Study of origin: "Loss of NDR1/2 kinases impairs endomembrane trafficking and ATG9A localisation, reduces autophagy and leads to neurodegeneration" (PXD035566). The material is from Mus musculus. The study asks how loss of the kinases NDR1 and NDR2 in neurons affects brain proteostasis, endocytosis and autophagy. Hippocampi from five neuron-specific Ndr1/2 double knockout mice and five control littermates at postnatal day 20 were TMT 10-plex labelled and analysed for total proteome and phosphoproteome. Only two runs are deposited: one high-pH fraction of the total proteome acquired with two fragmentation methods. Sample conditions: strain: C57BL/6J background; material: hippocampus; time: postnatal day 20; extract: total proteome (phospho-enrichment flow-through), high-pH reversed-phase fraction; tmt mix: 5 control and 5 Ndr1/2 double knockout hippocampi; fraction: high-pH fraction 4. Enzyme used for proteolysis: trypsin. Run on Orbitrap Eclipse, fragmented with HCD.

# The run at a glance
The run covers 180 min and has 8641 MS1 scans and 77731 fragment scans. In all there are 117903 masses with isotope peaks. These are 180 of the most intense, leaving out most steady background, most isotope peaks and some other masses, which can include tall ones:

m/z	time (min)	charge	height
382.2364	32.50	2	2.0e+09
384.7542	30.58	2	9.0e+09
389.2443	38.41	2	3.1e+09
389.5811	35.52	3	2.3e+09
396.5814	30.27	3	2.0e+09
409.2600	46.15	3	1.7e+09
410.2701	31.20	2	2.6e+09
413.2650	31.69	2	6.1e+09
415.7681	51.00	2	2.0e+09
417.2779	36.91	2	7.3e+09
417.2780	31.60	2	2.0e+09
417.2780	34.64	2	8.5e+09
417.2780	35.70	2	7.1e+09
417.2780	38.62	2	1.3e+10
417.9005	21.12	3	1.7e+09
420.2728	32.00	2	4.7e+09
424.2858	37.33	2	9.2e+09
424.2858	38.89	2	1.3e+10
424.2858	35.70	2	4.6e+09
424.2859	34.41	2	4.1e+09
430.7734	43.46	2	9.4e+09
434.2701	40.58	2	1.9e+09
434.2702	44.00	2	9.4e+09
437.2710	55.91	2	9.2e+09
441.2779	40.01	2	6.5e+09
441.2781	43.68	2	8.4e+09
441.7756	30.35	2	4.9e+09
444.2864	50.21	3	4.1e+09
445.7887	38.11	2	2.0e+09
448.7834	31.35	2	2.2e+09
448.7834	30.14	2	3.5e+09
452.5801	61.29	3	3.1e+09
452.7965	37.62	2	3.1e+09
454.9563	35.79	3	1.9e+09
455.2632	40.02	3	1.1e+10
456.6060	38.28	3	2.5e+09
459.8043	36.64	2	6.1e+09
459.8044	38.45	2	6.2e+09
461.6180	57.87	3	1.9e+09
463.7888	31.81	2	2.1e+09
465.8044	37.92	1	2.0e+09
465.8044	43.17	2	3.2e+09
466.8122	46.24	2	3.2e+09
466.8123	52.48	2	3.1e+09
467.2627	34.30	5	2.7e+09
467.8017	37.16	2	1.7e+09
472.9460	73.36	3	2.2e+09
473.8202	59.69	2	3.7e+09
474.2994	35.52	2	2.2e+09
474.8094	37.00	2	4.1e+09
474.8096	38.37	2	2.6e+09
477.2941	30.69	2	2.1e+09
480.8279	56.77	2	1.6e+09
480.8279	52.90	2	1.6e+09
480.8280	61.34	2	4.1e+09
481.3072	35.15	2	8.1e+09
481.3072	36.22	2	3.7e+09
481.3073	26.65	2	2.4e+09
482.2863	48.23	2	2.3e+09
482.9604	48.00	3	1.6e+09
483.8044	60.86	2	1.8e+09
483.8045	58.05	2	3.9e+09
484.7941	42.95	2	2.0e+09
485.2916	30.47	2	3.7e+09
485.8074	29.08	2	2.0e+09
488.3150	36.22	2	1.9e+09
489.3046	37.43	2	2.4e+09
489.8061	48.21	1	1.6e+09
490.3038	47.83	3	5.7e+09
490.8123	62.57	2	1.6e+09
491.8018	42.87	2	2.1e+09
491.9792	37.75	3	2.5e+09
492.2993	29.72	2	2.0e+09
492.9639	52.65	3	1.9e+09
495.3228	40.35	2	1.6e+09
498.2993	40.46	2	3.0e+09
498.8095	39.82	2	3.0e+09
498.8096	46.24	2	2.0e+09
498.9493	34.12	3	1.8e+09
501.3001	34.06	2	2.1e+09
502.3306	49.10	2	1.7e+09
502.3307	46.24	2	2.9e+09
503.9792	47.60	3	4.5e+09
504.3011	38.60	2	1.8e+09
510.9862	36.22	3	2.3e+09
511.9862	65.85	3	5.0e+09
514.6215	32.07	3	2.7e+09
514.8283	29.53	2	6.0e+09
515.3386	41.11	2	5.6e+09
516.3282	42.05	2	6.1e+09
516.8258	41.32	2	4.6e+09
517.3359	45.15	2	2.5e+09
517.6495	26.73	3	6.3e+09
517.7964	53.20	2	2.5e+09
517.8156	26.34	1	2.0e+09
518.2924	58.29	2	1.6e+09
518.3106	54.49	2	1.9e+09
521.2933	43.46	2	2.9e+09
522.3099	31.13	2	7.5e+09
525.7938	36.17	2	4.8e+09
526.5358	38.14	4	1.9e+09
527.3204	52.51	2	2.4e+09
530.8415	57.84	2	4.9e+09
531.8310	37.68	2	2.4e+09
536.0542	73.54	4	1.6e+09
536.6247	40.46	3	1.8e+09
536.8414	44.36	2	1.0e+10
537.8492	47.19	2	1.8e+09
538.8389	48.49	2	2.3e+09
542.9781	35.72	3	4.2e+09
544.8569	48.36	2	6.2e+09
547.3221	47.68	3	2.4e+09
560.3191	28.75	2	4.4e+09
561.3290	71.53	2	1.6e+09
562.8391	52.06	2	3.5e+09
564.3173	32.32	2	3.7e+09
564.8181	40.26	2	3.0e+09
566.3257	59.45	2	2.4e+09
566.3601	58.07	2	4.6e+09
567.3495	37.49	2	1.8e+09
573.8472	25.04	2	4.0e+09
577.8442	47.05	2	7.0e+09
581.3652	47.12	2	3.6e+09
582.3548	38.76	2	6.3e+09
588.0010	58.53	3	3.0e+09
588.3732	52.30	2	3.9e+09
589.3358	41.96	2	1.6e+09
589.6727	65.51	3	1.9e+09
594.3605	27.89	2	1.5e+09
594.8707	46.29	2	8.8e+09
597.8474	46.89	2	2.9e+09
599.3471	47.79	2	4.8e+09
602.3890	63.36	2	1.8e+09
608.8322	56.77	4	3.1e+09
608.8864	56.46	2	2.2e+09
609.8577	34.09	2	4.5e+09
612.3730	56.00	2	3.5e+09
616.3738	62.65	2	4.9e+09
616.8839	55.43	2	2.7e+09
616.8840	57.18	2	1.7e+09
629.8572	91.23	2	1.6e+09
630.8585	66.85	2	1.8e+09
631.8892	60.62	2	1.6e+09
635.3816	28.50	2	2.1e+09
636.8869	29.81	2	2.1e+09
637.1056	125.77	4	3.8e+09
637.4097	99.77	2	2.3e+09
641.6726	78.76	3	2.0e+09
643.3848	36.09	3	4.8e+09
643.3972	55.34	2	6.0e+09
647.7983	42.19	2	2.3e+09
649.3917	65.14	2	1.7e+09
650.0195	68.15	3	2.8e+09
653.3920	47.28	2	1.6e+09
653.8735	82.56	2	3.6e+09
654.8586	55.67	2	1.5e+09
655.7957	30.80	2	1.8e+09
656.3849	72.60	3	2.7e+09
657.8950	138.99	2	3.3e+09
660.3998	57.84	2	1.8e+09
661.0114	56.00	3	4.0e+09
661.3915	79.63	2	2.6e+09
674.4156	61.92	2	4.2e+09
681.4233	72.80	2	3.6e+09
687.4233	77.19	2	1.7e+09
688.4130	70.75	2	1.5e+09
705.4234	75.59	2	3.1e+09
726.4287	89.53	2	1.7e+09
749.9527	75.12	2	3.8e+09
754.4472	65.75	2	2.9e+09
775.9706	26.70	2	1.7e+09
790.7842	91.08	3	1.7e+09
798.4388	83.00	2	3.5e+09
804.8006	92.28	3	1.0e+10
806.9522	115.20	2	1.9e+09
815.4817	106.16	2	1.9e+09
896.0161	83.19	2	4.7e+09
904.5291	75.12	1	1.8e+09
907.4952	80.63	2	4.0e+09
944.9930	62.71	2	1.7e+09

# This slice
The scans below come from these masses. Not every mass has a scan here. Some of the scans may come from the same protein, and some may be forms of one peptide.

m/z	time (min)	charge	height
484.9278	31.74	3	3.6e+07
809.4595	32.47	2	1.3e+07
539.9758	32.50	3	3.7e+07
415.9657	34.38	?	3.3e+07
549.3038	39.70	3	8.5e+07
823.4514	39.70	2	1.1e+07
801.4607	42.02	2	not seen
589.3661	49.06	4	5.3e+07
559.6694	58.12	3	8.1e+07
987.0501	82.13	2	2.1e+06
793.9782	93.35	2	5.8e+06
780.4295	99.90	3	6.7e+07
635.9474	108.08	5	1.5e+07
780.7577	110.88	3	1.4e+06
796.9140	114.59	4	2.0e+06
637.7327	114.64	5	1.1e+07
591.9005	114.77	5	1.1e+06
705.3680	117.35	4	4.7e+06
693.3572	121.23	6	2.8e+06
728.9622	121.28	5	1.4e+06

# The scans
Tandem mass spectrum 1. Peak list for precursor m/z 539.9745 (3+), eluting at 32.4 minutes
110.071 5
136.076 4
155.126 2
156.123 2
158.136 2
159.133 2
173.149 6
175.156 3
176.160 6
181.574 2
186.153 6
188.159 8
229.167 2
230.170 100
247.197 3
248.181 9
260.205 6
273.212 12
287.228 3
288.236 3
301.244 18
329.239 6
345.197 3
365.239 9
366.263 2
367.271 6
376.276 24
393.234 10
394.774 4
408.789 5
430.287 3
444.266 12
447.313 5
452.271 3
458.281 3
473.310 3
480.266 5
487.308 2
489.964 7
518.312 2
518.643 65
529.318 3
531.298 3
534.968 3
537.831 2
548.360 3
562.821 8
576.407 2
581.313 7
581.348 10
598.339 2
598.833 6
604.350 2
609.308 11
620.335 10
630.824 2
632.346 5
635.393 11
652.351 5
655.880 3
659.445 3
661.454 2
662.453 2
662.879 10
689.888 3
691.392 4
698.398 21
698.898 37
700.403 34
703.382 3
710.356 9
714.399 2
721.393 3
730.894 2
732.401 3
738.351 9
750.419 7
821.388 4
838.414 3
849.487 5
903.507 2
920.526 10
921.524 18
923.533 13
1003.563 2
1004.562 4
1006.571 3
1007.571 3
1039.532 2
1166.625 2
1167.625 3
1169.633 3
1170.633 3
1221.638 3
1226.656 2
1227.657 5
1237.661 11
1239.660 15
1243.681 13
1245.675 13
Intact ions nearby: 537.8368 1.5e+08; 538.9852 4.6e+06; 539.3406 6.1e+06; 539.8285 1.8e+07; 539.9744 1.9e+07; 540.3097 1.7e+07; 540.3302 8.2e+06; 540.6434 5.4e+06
Peak annotations:
- y1, 376.276
- y2^2+, 367.271
- b1, 393.234
- b2, 480.266
- b3, 609.308
- b4, 738.351
- b5-CH4SO, 821.388
- a1, 365.239
- a2, 452.271
- a3, 581.313
- a4, 710.356
- prec-CH4SO^3+, 518.643
- immonium Y, 136.076
- whole tag, 230.170
Candidate sequences:
  [TMT6plex]-YSEEM[Oxidation]K[TMT6plex]K[TMT6plex]: fairly high, 90%
Protein: Transcriptional activator protein Pur-alpha (Pura, P42669)

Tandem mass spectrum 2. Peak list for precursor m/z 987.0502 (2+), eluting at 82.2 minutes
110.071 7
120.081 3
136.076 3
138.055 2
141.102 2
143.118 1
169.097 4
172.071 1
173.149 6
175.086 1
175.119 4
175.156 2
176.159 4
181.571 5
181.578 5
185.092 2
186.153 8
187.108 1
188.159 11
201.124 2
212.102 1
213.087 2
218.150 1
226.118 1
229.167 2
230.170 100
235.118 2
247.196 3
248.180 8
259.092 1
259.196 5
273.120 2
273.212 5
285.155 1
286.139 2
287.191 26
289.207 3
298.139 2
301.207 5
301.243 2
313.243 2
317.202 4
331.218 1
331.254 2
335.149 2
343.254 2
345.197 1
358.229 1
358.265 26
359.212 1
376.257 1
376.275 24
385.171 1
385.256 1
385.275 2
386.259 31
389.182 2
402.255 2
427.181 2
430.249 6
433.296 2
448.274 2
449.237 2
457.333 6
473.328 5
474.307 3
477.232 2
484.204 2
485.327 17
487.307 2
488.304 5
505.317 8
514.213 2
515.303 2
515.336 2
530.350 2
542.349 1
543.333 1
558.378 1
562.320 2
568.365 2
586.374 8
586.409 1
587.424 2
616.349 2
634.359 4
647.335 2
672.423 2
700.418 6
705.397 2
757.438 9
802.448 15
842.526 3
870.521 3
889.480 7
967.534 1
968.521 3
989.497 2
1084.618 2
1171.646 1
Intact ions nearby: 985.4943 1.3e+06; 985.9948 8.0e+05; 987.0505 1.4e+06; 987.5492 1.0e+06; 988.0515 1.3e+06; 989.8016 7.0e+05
Peak annotations:
- y1, 376.275
- y2, 505.317
- y3, 634.359
- y4, 705.397
- y5, 802.448
- y6, 889.480
- b1, 287.191
- b2, 386.259
- b3, 485.327
- b4, 586.374
- b5, 700.418
- b6, 757.438
- b7, 870.521
- b9, 1084.618
- b10, 1171.646
- y2-H2O, 487.307
- y3-H2O, 616.349
- b4-H2O, 568.365
- b8-H2O, 967.534
- b8-NH3, 968.521
- a1, 259.196
- a2, 358.265
- a3, 457.333
- a4, 558.378
- a5, 672.423
- a7, 842.526
- internal PA-CO, 141.102
- internal PA, 169.097
- internal NG, 172.071
- internal SP, 185.092
- internal VS, 187.108
- internal VT, 201.124
- internal EE, 259.092
- internal TNG, 273.120
- internal NGL, 285.155
- internal GLD, 286.139
- internal PAE, 298.139
- internal SPAE, 385.171
- internal PAEE, 427.181
- whole tag, 230.170
Candidate sequences:
  [TMT6plex]-GVVTNGLDVSPAEEK[TMT6plex]: high, 99%
Protein: Neurofilament medium polypeptide (Nefm, P08553)

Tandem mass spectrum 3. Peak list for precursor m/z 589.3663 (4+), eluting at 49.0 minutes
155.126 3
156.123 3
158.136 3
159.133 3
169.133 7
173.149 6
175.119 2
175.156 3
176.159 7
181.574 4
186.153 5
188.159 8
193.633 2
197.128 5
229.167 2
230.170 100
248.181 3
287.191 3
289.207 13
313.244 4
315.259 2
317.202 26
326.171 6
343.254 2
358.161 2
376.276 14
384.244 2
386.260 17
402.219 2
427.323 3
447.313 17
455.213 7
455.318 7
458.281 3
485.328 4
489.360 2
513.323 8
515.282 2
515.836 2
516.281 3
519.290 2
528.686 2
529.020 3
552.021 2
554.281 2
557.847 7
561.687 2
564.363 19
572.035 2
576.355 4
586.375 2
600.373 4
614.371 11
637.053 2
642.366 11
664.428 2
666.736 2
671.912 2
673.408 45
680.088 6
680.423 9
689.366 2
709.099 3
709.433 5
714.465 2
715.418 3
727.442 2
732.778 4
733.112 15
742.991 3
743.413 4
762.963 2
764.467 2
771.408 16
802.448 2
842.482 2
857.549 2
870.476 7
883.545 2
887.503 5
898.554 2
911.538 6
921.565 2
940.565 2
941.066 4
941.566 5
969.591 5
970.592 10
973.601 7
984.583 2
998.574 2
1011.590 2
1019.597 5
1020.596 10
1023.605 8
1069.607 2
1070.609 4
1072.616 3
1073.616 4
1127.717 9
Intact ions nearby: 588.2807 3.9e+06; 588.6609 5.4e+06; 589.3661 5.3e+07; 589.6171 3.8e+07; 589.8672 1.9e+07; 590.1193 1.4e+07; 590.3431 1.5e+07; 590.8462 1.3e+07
Peak annotations:
- y1, 376.276
- y2, 447.313
- y3, 576.355
- y4, 673.408
- y5^2+, 515.836
- y6, 1127.717
- y6^2+, 564.363
- y7^2+, 742.991
- y8^3+, 528.686
- y10^2+, 921.565
- y12^3+, 680.088
- b1, 317.202
- b3, 513.323
- b4, 642.366
- b5, 771.408
- b6, 870.476
- b7^2+, 614.371
- a1, 289.207
- a2, 386.260
- a3, 485.328
- a5, 743.413
- a6, 842.482
- internal PVE, 326.171
- internal VEE, 358.161
- internal PVEE, 455.213
- internal PVEEV, 554.281
- internal EVK[TMT6plex], 586.375
- internal EEVK[TMT6plex], 715.418
- internal PVEEVK[TMT6plex], 911.538
- whole tag, 230.170
- y8^3+ isotope, 529.020
- y12^3+ isotope, 680.423
Candidate sequences:
  [TMT6plex]-SPVEEVK[TMT6plex]PK[TMT6plex]PEAK[TMT6plex]: high, 99%
Protein: Neurofilament medium polypeptide (Nefm, P08553)

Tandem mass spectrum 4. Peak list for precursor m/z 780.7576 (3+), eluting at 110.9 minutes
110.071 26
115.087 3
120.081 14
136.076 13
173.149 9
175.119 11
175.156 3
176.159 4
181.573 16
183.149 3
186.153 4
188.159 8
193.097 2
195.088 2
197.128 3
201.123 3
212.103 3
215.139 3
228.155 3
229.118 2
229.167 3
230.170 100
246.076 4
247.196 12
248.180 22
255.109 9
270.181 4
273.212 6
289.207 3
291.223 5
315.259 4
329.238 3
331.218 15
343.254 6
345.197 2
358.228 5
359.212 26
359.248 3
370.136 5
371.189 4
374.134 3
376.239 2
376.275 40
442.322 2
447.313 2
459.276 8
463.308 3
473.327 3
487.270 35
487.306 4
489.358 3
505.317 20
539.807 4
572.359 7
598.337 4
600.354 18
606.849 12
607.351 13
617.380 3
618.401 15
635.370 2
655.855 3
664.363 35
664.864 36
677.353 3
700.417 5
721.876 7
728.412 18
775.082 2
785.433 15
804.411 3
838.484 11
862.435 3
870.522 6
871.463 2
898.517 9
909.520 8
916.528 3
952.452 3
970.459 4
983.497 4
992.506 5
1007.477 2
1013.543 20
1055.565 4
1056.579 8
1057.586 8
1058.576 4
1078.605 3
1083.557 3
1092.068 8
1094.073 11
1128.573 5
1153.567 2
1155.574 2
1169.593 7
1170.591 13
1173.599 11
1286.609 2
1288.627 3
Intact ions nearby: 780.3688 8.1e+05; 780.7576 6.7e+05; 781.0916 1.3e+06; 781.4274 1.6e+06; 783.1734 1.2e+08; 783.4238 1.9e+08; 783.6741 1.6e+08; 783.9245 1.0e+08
Peak annotations:
- y1, 376.275
- y2, 505.317
- y3, 618.401
- y5, 838.484
- y6, 909.520
- y8^2+, 606.849
- y9^2+, 664.363
- y10^2+, 721.876
- b1, 359.212
- b2, 487.270
- b3, 600.354
- b4, 728.412
- b5, 785.433
- b6, 898.517
- b7, 1013.543
- b8, 1128.573
- y1-NH3, 359.248
- y2-H2O, 487.306
- y8-NH3^2+, 598.337
- y9-NH3^2+, 655.855
- a1, 331.218
- a2, 459.276
- a3, 572.359
- a4, 700.417
- a6, 870.522
- prec-NH3^3+, 775.082
- internal LN[Deamidated]-CO, 201.123
- internal LN[Deamidated], 229.118
- immonium F, 120.081
- immonium Y, 136.076
- whole tag, 230.170
- y8^2+ isotope, 607.351
- y9^2+ isotope, 664.864
Candidate sequences:
  [TMT6plex]-EQLQGLN[Deamidated]DRFAGYIEK[TMT6plex]: high, 99%
Protein: Neurofilament medium polypeptide (Nefm, P08553)

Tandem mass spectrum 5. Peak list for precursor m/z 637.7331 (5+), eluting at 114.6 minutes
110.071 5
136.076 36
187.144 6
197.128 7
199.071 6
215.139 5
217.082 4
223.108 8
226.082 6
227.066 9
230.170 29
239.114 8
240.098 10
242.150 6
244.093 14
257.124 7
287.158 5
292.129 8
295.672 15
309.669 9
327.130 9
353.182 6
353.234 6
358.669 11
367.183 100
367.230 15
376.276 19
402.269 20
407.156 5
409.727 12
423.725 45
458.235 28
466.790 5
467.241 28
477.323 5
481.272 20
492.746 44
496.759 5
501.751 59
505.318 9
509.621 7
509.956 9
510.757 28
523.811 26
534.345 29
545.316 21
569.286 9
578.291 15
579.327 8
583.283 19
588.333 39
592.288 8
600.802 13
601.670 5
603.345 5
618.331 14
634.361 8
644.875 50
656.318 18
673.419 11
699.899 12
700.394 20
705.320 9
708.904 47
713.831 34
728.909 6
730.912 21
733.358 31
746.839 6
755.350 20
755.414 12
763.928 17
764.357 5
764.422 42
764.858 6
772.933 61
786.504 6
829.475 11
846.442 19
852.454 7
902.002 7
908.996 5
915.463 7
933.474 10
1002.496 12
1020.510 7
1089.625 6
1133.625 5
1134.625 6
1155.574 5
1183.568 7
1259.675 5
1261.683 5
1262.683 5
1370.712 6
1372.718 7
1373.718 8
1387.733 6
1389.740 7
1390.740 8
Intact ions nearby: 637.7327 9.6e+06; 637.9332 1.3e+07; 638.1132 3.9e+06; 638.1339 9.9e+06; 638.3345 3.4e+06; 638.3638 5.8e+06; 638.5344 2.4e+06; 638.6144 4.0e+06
Peak annotations:
- y1, 376.276
- y2, 477.323
- y3, 534.345
- y5^2+, 402.269
- y6^2+, 466.790
- y7^2+, 523.811
- y8^2+, 588.333
- y9^2+, 644.875
- y10^2+, 708.904
- y11^2+, 772.933
- y12^2+, 829.475
- b1, 367.230
- b2, 481.272
- b3, 618.331
- b3^2+, 309.669
- b4, 733.358
- b4^2+, 367.183
- b5, 846.442
- b5^2+, 423.725
- b6, 933.474
- b6^2+, 467.241
- b7, 1020.510
- b7^2+, 510.757
- b8, 1183.568
- b8^2+, 592.288
- b9^2+, 656.318
- b10^2+, 713.831
- b11^2+, 764.357
- y4-NH3, 673.419
- y5-NH3, 786.504
- y8-H2O^2+, 579.327
- y10-H2O^2+, 699.899
- y10-NH3^2+, 700.394
- y11-H2O^2+, 763.928
- y11-NH3^2+, 764.422
- b4-NH3^2+, 358.669
- b6-H2O, 915.463
- b6-H2O^2+, 458.235
- b7-H2O, 1002.496
- b7-H2O^2+, 501.751
- b8-H2O^2+, 583.283
- b10-NH3^2+, 705.320
- b11-H2O^2+, 755.350
- a8, 1155.574
- internal TI-CO, 187.144
- internal TI-H2O, 197.128
- internal DT-H2O, 199.071
- internal TI, 215.139
- internal DT, 217.082
- internal IQ, 242.150
- internal QD, 244.093
- internal QQ, 257.124
- internal YQ, 292.129
- internal YQD, 407.156
- immonium H, 110.071
- immonium Y, 136.076
- whole tag, 230.170
- b11^2+ isotope, 764.858
Candidate sequences:
  [TMT6plex]-HNHDLSSYQDTIQQLENELRGTK[TMT6plex]: high, 99%
Protein: Neurofilament medium polypeptide (Nefm, P08553)

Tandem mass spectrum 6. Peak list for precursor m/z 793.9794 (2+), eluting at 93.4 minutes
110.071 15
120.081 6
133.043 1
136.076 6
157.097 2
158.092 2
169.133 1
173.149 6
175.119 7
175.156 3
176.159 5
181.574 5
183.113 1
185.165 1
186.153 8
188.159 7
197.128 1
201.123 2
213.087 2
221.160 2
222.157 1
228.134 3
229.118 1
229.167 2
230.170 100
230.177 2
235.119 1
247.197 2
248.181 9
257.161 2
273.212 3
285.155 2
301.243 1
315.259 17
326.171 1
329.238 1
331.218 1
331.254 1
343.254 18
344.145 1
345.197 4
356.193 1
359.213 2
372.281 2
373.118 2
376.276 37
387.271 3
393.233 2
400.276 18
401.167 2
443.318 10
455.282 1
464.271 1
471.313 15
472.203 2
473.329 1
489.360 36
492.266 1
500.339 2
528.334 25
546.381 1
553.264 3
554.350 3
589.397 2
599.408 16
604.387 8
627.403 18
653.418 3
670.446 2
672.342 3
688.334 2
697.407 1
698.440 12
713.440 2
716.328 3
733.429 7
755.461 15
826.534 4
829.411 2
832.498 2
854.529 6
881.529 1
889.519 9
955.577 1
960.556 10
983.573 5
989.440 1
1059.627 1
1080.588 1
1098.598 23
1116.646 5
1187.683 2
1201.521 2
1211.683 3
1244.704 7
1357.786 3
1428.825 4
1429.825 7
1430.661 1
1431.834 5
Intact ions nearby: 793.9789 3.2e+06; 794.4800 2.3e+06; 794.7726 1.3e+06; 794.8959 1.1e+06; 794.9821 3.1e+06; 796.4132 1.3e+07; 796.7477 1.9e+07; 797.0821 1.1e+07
Peak annotations:
- y1, 376.276
- y2, 489.360
- y3, 604.387
- y4, 733.429
- y5, 832.498
- y6, 889.519
- y7, 960.556
- y8, 1059.627
- y9, 1116.646
- y10, 1187.683
- y11, 1244.704
- b1, 343.254
- b2, 400.276
- b3, 471.313
- b4, 528.334
- b5, 627.403
- b6, 698.440
- b7, 755.461
- b8, 854.529
- b9, 983.573
- b10, 1098.598
- b11, 1211.683
- b10-H2O, 1080.588
- a1, 315.259
- a2, 372.281
- a3, 443.318
- a4, 500.339
- a5, 599.408
- a6, 670.446
- a8, 826.534
- a9, 955.577
- internal GV, 157.097
- internal VE-CO, 201.123
- internal AGV, 228.134
- internal VE, 229.118
- internal GAGV, 285.155
- internal VED, 344.145
- internal GVED, 401.167
- whole tag, 230.170
Candidate sequences:
  [TMT6plex]-LGAGVAGVEDIK[TMT6plex]: high, 99%
Protein: Ribosomal protein S6 kinase delta-1 (Rps6kc1, Q8BLK9)
Probably co-isolated: [TMT6plex]-YC[Carbamidomethyl]YIC[Carbamidomethyl]PDIVR (2+), giving y1 175.119, y3 387.271, b2 553.264, b3 716.328, b4 829.411, b5 989.440, b7 1201.521

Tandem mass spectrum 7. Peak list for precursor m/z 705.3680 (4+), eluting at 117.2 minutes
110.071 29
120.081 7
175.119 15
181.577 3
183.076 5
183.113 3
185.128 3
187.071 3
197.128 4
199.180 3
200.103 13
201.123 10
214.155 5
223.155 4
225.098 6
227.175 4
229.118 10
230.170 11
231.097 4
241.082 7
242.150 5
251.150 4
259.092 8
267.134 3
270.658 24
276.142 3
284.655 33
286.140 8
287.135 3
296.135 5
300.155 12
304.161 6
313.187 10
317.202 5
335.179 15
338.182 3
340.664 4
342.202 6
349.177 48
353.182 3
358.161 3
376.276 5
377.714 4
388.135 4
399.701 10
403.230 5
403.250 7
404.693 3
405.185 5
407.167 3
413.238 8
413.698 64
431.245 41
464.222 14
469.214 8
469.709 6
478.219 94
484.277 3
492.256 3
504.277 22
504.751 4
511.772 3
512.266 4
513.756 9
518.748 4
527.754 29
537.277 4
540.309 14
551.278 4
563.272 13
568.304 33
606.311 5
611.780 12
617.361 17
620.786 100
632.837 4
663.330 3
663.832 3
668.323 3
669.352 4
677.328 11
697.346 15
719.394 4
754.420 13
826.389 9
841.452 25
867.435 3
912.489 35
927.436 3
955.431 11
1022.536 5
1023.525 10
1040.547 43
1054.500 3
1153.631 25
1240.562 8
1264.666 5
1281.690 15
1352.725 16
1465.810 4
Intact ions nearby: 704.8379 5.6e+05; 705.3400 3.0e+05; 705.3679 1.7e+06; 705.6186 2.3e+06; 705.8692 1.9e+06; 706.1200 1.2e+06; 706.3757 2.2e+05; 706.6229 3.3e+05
Peak annotations:
- y1, 175.119
- y2, 304.161
- y3, 403.230
- y4, 504.277
- y5, 617.361
- y6, 754.420
- y6^2+, 377.714
- y7, 841.452
- y8, 912.489
- y9, 1040.547
- y10, 1153.631
- y11, 1281.690
- y12, 1352.725
- y13, 1465.810
- b1, 317.202
- b2, 431.245
- b3, 568.304
- b3^2+, 284.655
- b4, 697.346
- b4^2+, 349.177
- b5, 826.389
- b5^2+, 413.698
- b6, 955.431
- b6^2+, 478.219
- b7, 1054.500
- b7^2+, 527.754
- b8^2+, 563.272
- b9, 1240.562
- b9^2+, 620.786
- b10^2+, 677.328
- y2-NH3, 287.135
- y9-H2O, 1022.536
- y9-NH3, 1023.525
- y9-H2O^2+, 511.772
- y9-NH3^2+, 512.266
- y11-NH3, 1264.666
- y11-NH3^2+, 632.837
- b2-H2O, 413.238
- b3-NH3, 551.278
- b3-NH3^2+, 276.142
- b4-NH3^2+, 340.664
- b5-H2O^2+, 404.693
- b5-NH3^2+, 405.185
- b6-H2O^2+, 469.214
- b6-NH3^2+, 469.709
- b7-H2O^2+, 518.748
- b9-H2O^2+, 611.780
- b10-H2O^2+, 668.323
- a2, 403.250
- a3, 540.309
- a4, 669.352
- a6, 927.436
- internal TV-H2O, 183.113
- internal LA, 185.128
- internal AD, 187.071
- internal LL-CO, 199.180
- internal AQ, 200.103
- internal TV, 201.123
- internal QI-CO, 214.155
- internal HI-CO, 223.155
- internal SH, 225.098
- internal LL, 227.175
- internal EV, 229.118
- internal EE-CO, 231.097
- internal EE-H2O, 241.082
- internal QI, 242.150
- internal HI, 251.150
- internal EE, 259.092
- internal VAD, 286.140
- internal ASH, 296.135
- internal EVA, 300.155
- internal LAQ, 313.187
- internal SHI, 338.182
- internal DLL, 342.202
- internal EEV, 358.161
- internal EEE, 388.135
- immonium H, 110.071
- whole tag, 230.170
Candidate sequences:
  [TMT6plex]-SNHEEEVADLLAQIQASHITVER: high, 99%
Protein: Neurofilament medium polypeptide (Nefm, P08553)

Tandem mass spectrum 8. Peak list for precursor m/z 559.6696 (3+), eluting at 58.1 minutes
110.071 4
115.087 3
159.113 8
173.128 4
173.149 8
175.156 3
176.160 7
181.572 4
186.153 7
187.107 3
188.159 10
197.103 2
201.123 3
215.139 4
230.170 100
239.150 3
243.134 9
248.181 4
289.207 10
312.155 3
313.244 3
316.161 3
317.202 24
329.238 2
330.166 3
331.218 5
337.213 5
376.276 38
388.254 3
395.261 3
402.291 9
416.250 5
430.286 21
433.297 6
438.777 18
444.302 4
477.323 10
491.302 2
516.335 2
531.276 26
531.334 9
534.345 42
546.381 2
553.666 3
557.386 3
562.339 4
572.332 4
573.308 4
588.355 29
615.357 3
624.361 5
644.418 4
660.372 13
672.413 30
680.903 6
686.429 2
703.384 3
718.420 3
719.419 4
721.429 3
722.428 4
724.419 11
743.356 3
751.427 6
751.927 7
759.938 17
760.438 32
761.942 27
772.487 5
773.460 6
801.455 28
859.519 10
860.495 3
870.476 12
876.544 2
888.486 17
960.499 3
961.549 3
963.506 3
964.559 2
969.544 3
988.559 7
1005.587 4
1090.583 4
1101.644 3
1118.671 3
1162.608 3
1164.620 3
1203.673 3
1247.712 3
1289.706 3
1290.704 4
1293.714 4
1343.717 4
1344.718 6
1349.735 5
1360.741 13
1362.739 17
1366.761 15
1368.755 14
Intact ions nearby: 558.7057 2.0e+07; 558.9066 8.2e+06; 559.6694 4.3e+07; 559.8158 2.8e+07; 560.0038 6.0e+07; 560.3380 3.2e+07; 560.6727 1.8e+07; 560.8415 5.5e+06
Peak annotations:
- y1, 376.276
- y2, 477.323
- y3, 534.345
- y5^2+, 395.261
- y6, 876.544
- y6^2+, 438.777
- y7, 1005.587
- y8, 1118.671
- y9, 1247.712
- y9^2+, 624.361
- y10^2+, 680.903
- b1, 317.202
- b2, 430.286
- b4, 672.413
- b5, 801.455
- b6, 888.486
- b8^2+, 572.332
- y3-H2O, 516.335
- y4-NH3^2+, 337.213
- y5-NH3, 772.487
- y6-NH3, 859.519
- y7-NH3, 988.559
- y8-NH3, 1101.644
- y9-H2O^2+, 615.357
- b6-H2O, 870.476
- b7-H2O, 969.544
- a1, 289.207
- a2, 402.291
- a3, 531.334
- a4, 644.418
- a5, 773.460
- a6, 860.495
- prec-H2O^3+, 553.666
- internal LES-H2O, 312.155
- internal LES, 330.166
- whole tag, 230.170
Candidate sequences:
  [TMT6plex]-SIELESVRGTK[TMT6plex]: high, 99%
Protein: Neurofilament medium polypeptide (Nefm, P08553)

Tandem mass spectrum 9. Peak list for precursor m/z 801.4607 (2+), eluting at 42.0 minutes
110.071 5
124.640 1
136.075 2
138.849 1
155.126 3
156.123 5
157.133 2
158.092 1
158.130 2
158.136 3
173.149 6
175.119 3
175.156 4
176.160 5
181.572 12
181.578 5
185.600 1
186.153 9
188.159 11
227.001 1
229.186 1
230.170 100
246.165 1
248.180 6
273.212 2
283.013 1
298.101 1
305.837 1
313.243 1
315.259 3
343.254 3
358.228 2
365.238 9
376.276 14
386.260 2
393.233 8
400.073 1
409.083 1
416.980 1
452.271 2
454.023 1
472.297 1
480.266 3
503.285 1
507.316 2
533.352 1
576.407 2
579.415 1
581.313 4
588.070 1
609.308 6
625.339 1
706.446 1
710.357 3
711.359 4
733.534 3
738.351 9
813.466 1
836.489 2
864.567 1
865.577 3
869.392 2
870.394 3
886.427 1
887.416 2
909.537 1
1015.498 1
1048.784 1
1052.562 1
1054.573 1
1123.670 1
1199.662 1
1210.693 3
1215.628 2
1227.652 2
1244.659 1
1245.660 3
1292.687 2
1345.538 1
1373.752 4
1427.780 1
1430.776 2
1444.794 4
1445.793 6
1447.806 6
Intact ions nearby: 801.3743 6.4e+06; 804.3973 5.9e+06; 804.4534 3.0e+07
Relative to scan 1, this peptide measures about 15.99 Da lighter. Recurring here: that scan's b1, b2, b3, b4 and y1.
Peak annotations:
- y1, 376.276
- y2, 733.534
- y3, 864.567
- b1, 393.233
- b2, 480.266
- b3, 609.308
- b4, 738.351
- b5, 869.392
- a1, 365.238
- a2, 452.271
- a3, 581.313
- a4, 710.357
- immonium Y, 136.075
- whole tag, 230.170
Candidate sequences:
  [TMT6plex]-YSEEMK[TMT6plex]K[TMT6plex]: high, 99%
Protein: Transcriptional activator protein Pur-alpha (Pura, P42669)

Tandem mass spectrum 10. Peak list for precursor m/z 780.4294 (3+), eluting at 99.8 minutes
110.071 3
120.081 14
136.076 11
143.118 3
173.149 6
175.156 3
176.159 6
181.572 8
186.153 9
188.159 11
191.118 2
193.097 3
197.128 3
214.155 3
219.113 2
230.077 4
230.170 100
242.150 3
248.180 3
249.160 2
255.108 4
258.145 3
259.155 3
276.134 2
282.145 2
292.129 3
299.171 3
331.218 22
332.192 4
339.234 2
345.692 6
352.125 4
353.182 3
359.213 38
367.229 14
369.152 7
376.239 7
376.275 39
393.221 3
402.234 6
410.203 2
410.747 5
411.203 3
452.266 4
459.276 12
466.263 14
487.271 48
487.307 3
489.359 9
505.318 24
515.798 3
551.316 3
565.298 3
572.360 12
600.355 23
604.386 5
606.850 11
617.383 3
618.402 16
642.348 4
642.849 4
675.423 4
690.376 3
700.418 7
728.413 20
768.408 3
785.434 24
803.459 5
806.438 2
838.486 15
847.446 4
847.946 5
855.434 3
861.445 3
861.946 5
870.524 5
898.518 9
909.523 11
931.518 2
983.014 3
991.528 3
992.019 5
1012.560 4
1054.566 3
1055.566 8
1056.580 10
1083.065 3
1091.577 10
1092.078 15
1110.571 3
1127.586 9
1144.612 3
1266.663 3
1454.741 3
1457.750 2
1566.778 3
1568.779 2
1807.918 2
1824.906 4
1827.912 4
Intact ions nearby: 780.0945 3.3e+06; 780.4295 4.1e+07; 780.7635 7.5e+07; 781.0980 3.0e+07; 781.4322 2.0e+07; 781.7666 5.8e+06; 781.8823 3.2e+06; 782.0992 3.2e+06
Against scan 4, the neutral mass is about 0.98 Da lighter. Shared peaks include scan 4's b5, b6, y1, y2, y3, y5, y6 and y8^2+. Moved by the same mass: that scan's b7 to 1012.560, b8 to 1127.586.
Peak annotations:
- y1, 376.275
- y2, 505.318
- y3, 618.402
- y5, 838.486
- y6, 909.523
- y8^2+, 606.850
- y12^2+, 806.438
- b1, 359.213
- b2, 487.271
- b3, 600.355
- b4, 728.413
- b5, 785.434
- b6, 898.518
- b7, 1012.560
- b8, 1127.586
- b9^2+, 642.348
- b13^2+, 861.445
- y2-H2O, 487.307
- y13-NH3^2+, 861.946
- b5-NH3, 768.408
- b8-NH3, 1110.571
- b9-NH3, 1266.663
- a1, 331.218
- a2, 459.276
- a3, 572.360
- a4, 700.418
- a6, 870.524
- internal FA-CO, 191.118
- internal QL-CO, 214.155
- internal FA, 219.113
- internal ND, 230.077
- internal QL, 242.150
- internal FAG, 276.134
- internal AGY, 292.129
- internal LQG, 299.171
- immonium F, 120.081
- immonium Y, 136.076
- whole tag, 230.170
- b9^2+ isotope, 642.849
Candidate sequences:
  [TMT6plex]-EQLQGLNDRFAGYIEK[TMT6plex]: high, 99%
Protein: Neurofilament medium polypeptide (Nefm, P08553)

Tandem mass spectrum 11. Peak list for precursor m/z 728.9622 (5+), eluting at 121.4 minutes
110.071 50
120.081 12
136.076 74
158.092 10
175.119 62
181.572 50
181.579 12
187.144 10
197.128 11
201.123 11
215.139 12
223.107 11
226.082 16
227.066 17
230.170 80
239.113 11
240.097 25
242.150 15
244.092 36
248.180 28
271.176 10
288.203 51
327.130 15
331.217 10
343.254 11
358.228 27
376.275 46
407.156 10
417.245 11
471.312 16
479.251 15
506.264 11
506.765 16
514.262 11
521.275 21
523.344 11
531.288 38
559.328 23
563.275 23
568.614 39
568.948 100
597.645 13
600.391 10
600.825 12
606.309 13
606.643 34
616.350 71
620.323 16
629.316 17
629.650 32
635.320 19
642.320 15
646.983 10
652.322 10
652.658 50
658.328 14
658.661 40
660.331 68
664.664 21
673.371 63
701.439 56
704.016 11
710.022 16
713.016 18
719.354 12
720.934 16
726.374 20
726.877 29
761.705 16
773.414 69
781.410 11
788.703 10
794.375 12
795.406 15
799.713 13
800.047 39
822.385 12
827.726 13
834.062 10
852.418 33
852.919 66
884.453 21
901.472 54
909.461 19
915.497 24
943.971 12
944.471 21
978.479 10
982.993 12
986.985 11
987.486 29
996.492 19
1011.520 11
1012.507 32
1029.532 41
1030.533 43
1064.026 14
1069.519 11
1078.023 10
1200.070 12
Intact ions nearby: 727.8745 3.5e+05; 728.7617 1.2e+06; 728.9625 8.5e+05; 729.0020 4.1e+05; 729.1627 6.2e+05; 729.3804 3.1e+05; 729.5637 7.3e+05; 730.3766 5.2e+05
Peak annotations:
- y1, 175.119
- y2, 288.203
- y3, 417.245
- y4, 531.288
- y5, 660.331
- y6, 773.414
- y7, 901.472
- y8, 1029.532
- b1, 358.228
- b2, 471.312
- b4, 673.371
- b6, 915.497
- b8^2+, 600.825
- b10^2+, 726.374
- b12^2+, 852.418
- b12^3+, 568.614
- b13^3+, 606.309
- b14^3+, 635.320
- b18^3+, 799.713
- y1-NH3, 158.092
- y2-NH3, 271.176
- y4-NH3, 514.262
- y5-H2O, 642.320
- y7-NH3, 884.453
- y8-H2O, 1011.520
- y8-NH3, 1012.507
- y8-H2O^2+, 506.264
- b15-H2O^2+, 986.985
- b15-NH3^2+, 987.486
- internal YQD, 407.156
- immonium H, 110.071
- immonium Y, 136.076
- whole tag, 230.170
- y8-H2O^2+ isotope, 506.765
- b12^3+ isotope, 568.948
- b13^3+ isotope, 606.643
- b10^2+ isotope, 726.877
- b18^3+ isotope, 800.047
- b12^2+ isotope, 852.919
- y8 isotope, 1030.533
Candidate sequences:
  [TMT6plex]-QLSDIEERHNHDLSSYQDTIQQLENELR isolated at M+1: fairly high, 90%
  [TMT6plex]-QLSDIEERHN[Deamidated]HDLSSYQDTIQQLENELR: very low, 5%
Deamidation and a 13C precursor both add about 1 Da.
Protein: Neurofilament medium polypeptide (Nefm, P08553)

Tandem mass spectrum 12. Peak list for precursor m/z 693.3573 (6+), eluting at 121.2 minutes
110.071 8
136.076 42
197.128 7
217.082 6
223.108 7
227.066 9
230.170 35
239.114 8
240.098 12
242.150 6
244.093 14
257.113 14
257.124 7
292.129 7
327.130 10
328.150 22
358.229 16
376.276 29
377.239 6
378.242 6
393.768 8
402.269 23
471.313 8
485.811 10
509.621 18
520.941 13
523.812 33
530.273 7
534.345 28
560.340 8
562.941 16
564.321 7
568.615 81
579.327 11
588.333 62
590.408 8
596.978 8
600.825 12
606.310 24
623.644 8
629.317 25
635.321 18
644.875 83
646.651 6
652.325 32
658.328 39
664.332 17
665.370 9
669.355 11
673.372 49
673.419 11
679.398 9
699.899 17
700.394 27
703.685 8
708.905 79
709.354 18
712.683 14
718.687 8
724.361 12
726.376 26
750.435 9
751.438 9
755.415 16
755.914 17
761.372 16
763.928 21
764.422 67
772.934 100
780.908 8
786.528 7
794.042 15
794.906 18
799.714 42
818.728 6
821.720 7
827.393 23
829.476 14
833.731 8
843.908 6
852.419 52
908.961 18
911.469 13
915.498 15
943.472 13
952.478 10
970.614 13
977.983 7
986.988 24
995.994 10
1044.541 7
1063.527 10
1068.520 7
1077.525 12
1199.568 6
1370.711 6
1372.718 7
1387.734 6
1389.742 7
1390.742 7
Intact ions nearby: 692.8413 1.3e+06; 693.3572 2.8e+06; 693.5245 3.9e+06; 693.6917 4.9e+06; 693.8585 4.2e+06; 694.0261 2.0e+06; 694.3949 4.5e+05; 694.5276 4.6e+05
Relative to scan 5, this peptide measures about 970.47 Da heavier. Shared peaks include scan 5's y3, y5^2+, y7^2+, y8^2+, y9^2+, y10^2+, y11^2+ and y12^2+. Moved by the same mass, divided by the ion's charge: that scan's b3^2+ to 794.906 (b11^2+ here), b4^2+ to 852.419 (b12^2+ here), b5^2+ to 908.961 (b13^2+ here), b6^2+ to 952.478 (b14^2+ here), b7^2+ to 995.994 (b15^2+ here).
Peak annotations:
- y1, 376.276
- y3, 534.345
- y5^2+, 402.269
- y7^2+, 523.812
- y8^2+, 588.333
- y9^2+, 644.875
- y10^2+, 708.905
- y11^2+, 772.934
- y12^2+, 829.476
- b1, 358.229
- b2, 471.313
- b4, 673.372
- b6, 915.498
- b7, 1044.541
- b8^2+, 600.825
- b9^2+, 669.355
- b10^2+, 726.376
- b11^2+, 794.906
- b11^3+, 530.273
- b12^2+, 852.419
- b12^3+, 568.615
- b13^2+, 908.961
- b13^3+, 606.310
- b14^2+, 952.478
- b14^3+, 635.321
- b15^2+, 995.994
- b15^3+, 664.332
- b16^2+, 1077.525
- b16^3+, 718.687
- b17^3+, 761.372
- b18^3+, 799.714
- y4-NH3, 673.419
- y8-H2O^2+, 579.327
- y10-H2O^2+, 699.899
- y10-NH3^2+, 700.394
- y11-H2O^2+, 763.928
- y11-NH3^2+, 764.422
- b12-NH3^2+, 843.908
- b14-H2O^2+, 943.472
- b15-H2O^2+, 986.988
- b16-H2O^2+, 1068.520
- internal DT, 217.082
- internal IQ, 242.150
- internal QD, 244.093
- internal QQ, 257.124
- internal YQ, 292.129
- immonium H, 110.071
- immonium Y, 136.076
- whole tag, 230.170
Candidate sequences:
  [TMT6plex]-QLSDIEERHNHDLSSYQDTIQQLENELRGTK[TMT6plex]: high, 99%
Protein: Neurofilament medium polypeptide (Nefm, P08553)

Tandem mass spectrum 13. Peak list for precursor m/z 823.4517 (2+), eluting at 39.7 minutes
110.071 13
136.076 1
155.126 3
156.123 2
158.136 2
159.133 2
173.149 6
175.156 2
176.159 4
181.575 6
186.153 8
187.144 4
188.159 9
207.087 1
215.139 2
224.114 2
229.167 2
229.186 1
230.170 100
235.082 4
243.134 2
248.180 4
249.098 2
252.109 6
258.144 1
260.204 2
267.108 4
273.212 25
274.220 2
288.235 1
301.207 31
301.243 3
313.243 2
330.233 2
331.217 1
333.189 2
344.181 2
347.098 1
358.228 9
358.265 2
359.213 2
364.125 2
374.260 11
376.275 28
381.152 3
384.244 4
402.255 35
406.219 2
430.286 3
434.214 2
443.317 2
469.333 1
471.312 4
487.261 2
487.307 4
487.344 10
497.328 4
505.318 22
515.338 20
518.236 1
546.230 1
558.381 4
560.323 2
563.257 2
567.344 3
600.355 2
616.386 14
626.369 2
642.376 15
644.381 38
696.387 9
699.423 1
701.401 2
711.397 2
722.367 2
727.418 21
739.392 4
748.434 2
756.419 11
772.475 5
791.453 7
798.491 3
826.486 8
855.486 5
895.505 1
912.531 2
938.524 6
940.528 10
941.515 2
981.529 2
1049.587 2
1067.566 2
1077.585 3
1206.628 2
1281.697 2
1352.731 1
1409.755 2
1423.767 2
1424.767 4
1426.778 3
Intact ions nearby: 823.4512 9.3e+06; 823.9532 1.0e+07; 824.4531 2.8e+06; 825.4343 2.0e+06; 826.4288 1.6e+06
Peak annotations:
- y1, 376.275
- y2, 505.318
- y3, 642.376
- y4, 756.419
- y5, 855.486
- b1, 301.207
- b2, 402.255
- b3, 515.338
- b4, 644.381
- y1-H2O, 358.265
- y2-H2O, 487.307
- y4-NH3, 739.392
- y6-CH4SO, 938.524
- y7-CH4SO, 1067.566
- y9-CH4SO, 1281.697
- b2-H2O, 384.244
- b3-H2O, 497.328
- b4-H2O, 626.369
- b5-CH4SO, 727.418
- b6-CH4SO, 826.486
- b7-CH4SO, 940.528
- b8-CH4SO, 1077.585
- b9-CH4SO, 1206.628
- a1, 273.212
- a2, 374.260
- a3, 487.344
- a4, 616.386
- prec-CH4SO^2+, 791.453
- internal TL-CO, 187.144
- internal TL, 215.139
- internal NH-CO, 224.114
- internal LE, 243.134
- internal HE-H2O, 249.098
- internal NH, 252.109
- internal HE, 267.108
- internal TLE, 344.181
- internal NHE, 381.152
- immonium H, 110.071
- whole tag, 230.170
Candidate sequences:
  [TMT6plex]-ATLEM[Oxidation]VNHEK[TMT6plex]: high, 99%
Protein: Neurofilament medium polypeptide (Nefm, P08553)

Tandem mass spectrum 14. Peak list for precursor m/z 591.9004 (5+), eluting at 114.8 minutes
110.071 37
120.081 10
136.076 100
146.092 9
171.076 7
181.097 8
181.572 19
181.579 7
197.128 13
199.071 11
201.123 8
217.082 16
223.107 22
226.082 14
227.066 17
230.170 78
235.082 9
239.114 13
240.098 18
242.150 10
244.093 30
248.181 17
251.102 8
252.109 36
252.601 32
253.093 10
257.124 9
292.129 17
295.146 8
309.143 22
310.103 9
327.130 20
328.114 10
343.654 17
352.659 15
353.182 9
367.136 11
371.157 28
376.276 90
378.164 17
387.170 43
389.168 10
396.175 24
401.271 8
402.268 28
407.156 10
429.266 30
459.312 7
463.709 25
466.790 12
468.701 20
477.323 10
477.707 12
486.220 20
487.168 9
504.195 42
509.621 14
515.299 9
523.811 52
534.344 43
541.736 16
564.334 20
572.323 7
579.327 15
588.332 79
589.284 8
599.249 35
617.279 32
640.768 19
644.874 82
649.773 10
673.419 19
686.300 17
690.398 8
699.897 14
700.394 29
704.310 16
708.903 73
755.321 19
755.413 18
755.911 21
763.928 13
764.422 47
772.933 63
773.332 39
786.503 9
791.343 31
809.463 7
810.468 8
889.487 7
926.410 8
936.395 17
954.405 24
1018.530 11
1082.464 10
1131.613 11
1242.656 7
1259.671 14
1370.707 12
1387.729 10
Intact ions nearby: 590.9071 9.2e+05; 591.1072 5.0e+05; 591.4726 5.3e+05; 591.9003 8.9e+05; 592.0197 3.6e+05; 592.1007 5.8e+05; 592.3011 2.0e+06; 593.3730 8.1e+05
Compared with scan 5, this peptide measures about 229.16 Da lighter. Shared peaks include that scan's y3, y5^2+, y6^2+, y7^2+, y8^2+, y9^2+, y10^2+ and y11^2+. Shifted by that mass, divided by the ion's charge: scan 5's b2 to 252.109, b3 to 389.168, b4 to 504.195, b4^2+ to 252.601, b5 to 617.279.
Peak annotations:
- y1, 376.276
- y2, 477.323
- y3, 534.344
- y5^2+, 402.268
- y6^2+, 466.790
- y7^2+, 523.811
- y8^2+, 588.332
- y9^2+, 644.874
- y10^2+, 708.903
- y11^2+, 772.933
- b2, 252.109
- b3, 389.168
- b4, 504.195
- b4^2+, 252.601
- b5, 617.279
- b5^2+, 309.143
- b6, 704.310
- b6^2+, 352.659
- b7, 791.343
- b7^2+, 396.175
- b8, 954.405
- b8^2+, 477.707
- b9, 1082.464
- b9^2+, 541.736
- b10^2+, 599.249
- b11^2+, 649.773
- y2-H2O, 459.312
- y4-NH3, 673.419
- y5-NH3, 786.503
- y7-NH3^2+, 515.299
- y8-H2O^2+, 579.327
- y10-H2O^2+, 699.897
- y10-NH3^2+, 700.394
- y11-H2O^2+, 763.928
- y11-NH3^2+, 764.422
- b2-NH3, 235.082
- b3-H2O, 371.157
- b4-NH3, 487.168
- b6-H2O, 686.300
- b6-H2O^2+, 343.654
- b7-H2O, 773.332
- b7-H2O^2+, 387.170
- b8-H2O, 936.395
- b8-H2O^2+, 468.701
- b11-H2O^2+, 640.768
- a5, 589.284
- a8, 926.410
- internal DT-H2O, 199.071
- internal LS, 201.123
- internal DT, 217.082
- internal SY-CO, 223.107
- internal IQ, 242.150
- internal QD, 244.093
- internal SY, 251.102
- internal HD, 253.093
- internal QQ, 257.124
- internal YQ, 292.129
- internal NHD, 367.136
- internal YQD, 407.156
- internal LENE, 486.220
- immonium H, 110.071
- immonium Y, 136.076
- whole tag, 230.170
Candidate sequences:
  HNHDLSSYQDTIQQLENELRGTK[TMT6plex]: high, 99%
Protein: Neurofilament medium polypeptide (Nefm, P08553)

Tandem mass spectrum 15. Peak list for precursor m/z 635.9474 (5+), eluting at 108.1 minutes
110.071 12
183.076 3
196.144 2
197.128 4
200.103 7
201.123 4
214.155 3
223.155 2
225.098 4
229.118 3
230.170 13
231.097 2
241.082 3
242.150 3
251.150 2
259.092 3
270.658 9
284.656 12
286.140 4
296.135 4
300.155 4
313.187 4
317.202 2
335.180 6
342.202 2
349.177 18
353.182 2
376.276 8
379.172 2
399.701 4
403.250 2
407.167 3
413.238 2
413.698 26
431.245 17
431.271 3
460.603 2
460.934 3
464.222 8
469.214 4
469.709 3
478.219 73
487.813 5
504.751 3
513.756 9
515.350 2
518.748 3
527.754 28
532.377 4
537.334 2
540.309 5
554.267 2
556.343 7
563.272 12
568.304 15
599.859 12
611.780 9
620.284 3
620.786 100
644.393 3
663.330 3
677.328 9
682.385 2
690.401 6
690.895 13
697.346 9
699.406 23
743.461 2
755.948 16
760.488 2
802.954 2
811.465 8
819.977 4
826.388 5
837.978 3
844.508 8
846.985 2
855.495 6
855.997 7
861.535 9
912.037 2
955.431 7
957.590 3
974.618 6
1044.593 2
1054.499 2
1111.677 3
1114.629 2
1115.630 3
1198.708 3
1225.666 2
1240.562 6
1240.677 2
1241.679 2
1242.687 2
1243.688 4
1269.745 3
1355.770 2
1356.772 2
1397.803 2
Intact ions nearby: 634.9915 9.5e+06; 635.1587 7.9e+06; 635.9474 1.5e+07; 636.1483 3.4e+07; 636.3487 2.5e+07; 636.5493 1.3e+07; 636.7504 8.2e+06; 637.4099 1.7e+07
Compared with scan 7, this peptide measures about 357.26 Da heavier. Shared peaks include that scan's b6, b6^2+, b7, b7^2+, b8^2+, b9, b9^2+ and b10^2+. Moved by the same mass: scan 7's y1 to 532.377 (y2 here), y3 to 760.488 (y4 here), y4 to 861.535 (y5 here), y5 to 974.618 (y6 here), y6 to 1111.677 (y7 here).
Peak annotations:
- y1, 376.276
- y2, 532.377
- y4, 760.488
- y5, 861.535
- y5^2+, 431.271
- y6, 974.618
- y6^2+, 487.813
- y7, 1111.677
- y7^2+, 556.343
- y8, 1198.708
- y8^2+, 599.859
- y9, 1269.745
- y10, 1397.803
- y10^2+, 699.406
- y11^2+, 755.948
- y12^2+, 819.977
- y13^2+, 855.495
- y14^2+, 912.037
- b1, 317.202
- b2, 431.245
- b3, 568.304
- b3^2+, 284.656
- b4, 697.346
- b4^2+, 349.177
- b5, 826.388
- b5^2+, 413.698
- b6, 955.431
- b6^2+, 478.219
- b7, 1054.499
- b7^2+, 527.754
- b8^2+, 563.272
- b9, 1240.562
- b9^2+, 620.786
- b10^2+, 677.328
- y2-NH3, 515.350
- y3-NH3, 644.393
- y4-NH3, 743.461
- y5-NH3, 844.508
- y6-NH3, 957.590
- y10-H2O^2+, 690.401
- y10-NH3^2+, 690.895
- y12-NH3^2+, 811.465
- y13-NH3^2+, 846.985
- b2-H2O, 413.238
- b6-H2O^2+, 469.214
- b6-NH3^2+, 469.709
- b7-H2O^2+, 518.748
- b8-H2O^2+, 554.267
- b9-H2O^2+, 611.780
- a2, 403.250
- a3, 540.309
- internal AQ, 200.103
- internal TV, 201.123
- internal QI-CO, 214.155
- internal HI-CO, 223.155
- internal SH, 225.098
- internal EV, 229.118
- internal EE-CO, 231.097
- internal EE-H2O, 241.082
- internal QI, 242.150
- internal HI, 251.150
- internal EE, 259.092
- internal VAD, 286.140
- internal ASH, 296.135
- internal EVA, 300.155
- internal LAQ, 313.187
- internal DLL, 342.202
- immonium H, 110.071
- whole tag, 230.170
- y13^2+ isotope, 855.997
Candidate sequences:
  [TMT6plex]-SNHEEEVADLLAQIQASHITVERK[TMT6plex]: high, 99%
Protein: Neurofilament medium polypeptide (Nefm, P08553)

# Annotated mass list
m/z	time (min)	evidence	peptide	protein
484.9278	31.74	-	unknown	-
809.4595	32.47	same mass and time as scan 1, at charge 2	[TMT6plex]-YSEEM[Oxidation]K[TMT6plex]K[TMT6plex]	Pura
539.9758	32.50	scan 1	[TMT6plex]-YSEEM[Oxidation]K[TMT6plex]K[TMT6plex]	Pura
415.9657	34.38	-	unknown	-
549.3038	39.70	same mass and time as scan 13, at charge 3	[TMT6plex]-ATLEM[Oxidation]VNHEK[TMT6plex]	Nefm
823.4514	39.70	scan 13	[TMT6plex]-ATLEM[Oxidation]VNHEK[TMT6plex]	Nefm
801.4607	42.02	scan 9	[TMT6plex]-YSEEMK[TMT6plex]K[TMT6plex]	Pura
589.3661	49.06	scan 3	[TMT6plex]-SPVEEVK[TMT6plex]PK[TMT6plex]PEAK[TMT6plex]	Nefm
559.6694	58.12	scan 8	[TMT6plex]-SIELESVRGTK[TMT6plex]	Nefm
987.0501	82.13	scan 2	[TMT6plex]-GVVTNGLDVSPAEEK[TMT6plex]	Nefm
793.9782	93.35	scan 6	[TMT6plex]-LGAGVAGVEDIK[TMT6plex]	Rps6kc1
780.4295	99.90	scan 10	[TMT6plex]-EQLQGLNDRFAGYIEK[TMT6plex]	Nefm
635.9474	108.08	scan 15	[TMT6plex]-SNHEEEVADLLAQIQASHITVERK[TMT6plex]	Nefm
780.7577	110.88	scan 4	[TMT6plex]-EQLQGLN[Deamidated]DRFAGYIEK[TMT6plex]	Nefm
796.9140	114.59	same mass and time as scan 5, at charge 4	[TMT6plex]-HNHDLSSYQDTIQQLENELRGTK[TMT6plex]	Nefm
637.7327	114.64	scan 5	[TMT6plex]-HNHDLSSYQDTIQQLENELRGTK[TMT6plex]	Nefm
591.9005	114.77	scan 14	HNHDLSSYQDTIQQLENELRGTK[TMT6plex]	Nefm
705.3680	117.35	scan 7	[TMT6plex]-SNHEEEVADLLAQIQASHITVER	Nefm
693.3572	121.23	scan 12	[TMT6plex]-QLSDIEERHNHDLSSYQDTIQQLENELRGTK[TMT6plex]	Nefm
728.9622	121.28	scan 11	[TMT6plex]-QLSDIEERHNHDLSSYQDTIQQLENELR isolated at M+1	Nefm

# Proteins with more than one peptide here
- Scans 2, 3, 4, 5, 7, 8, 10, 11, 12, 13, 14 and 15: 10 peptides of Neurofilament medium polypeptide (Nefm, P08553). These scans cover residues 101-116, 157-166, 234-257, 326-336, 342-372, 610-622 and 760-774 of its 848 residues.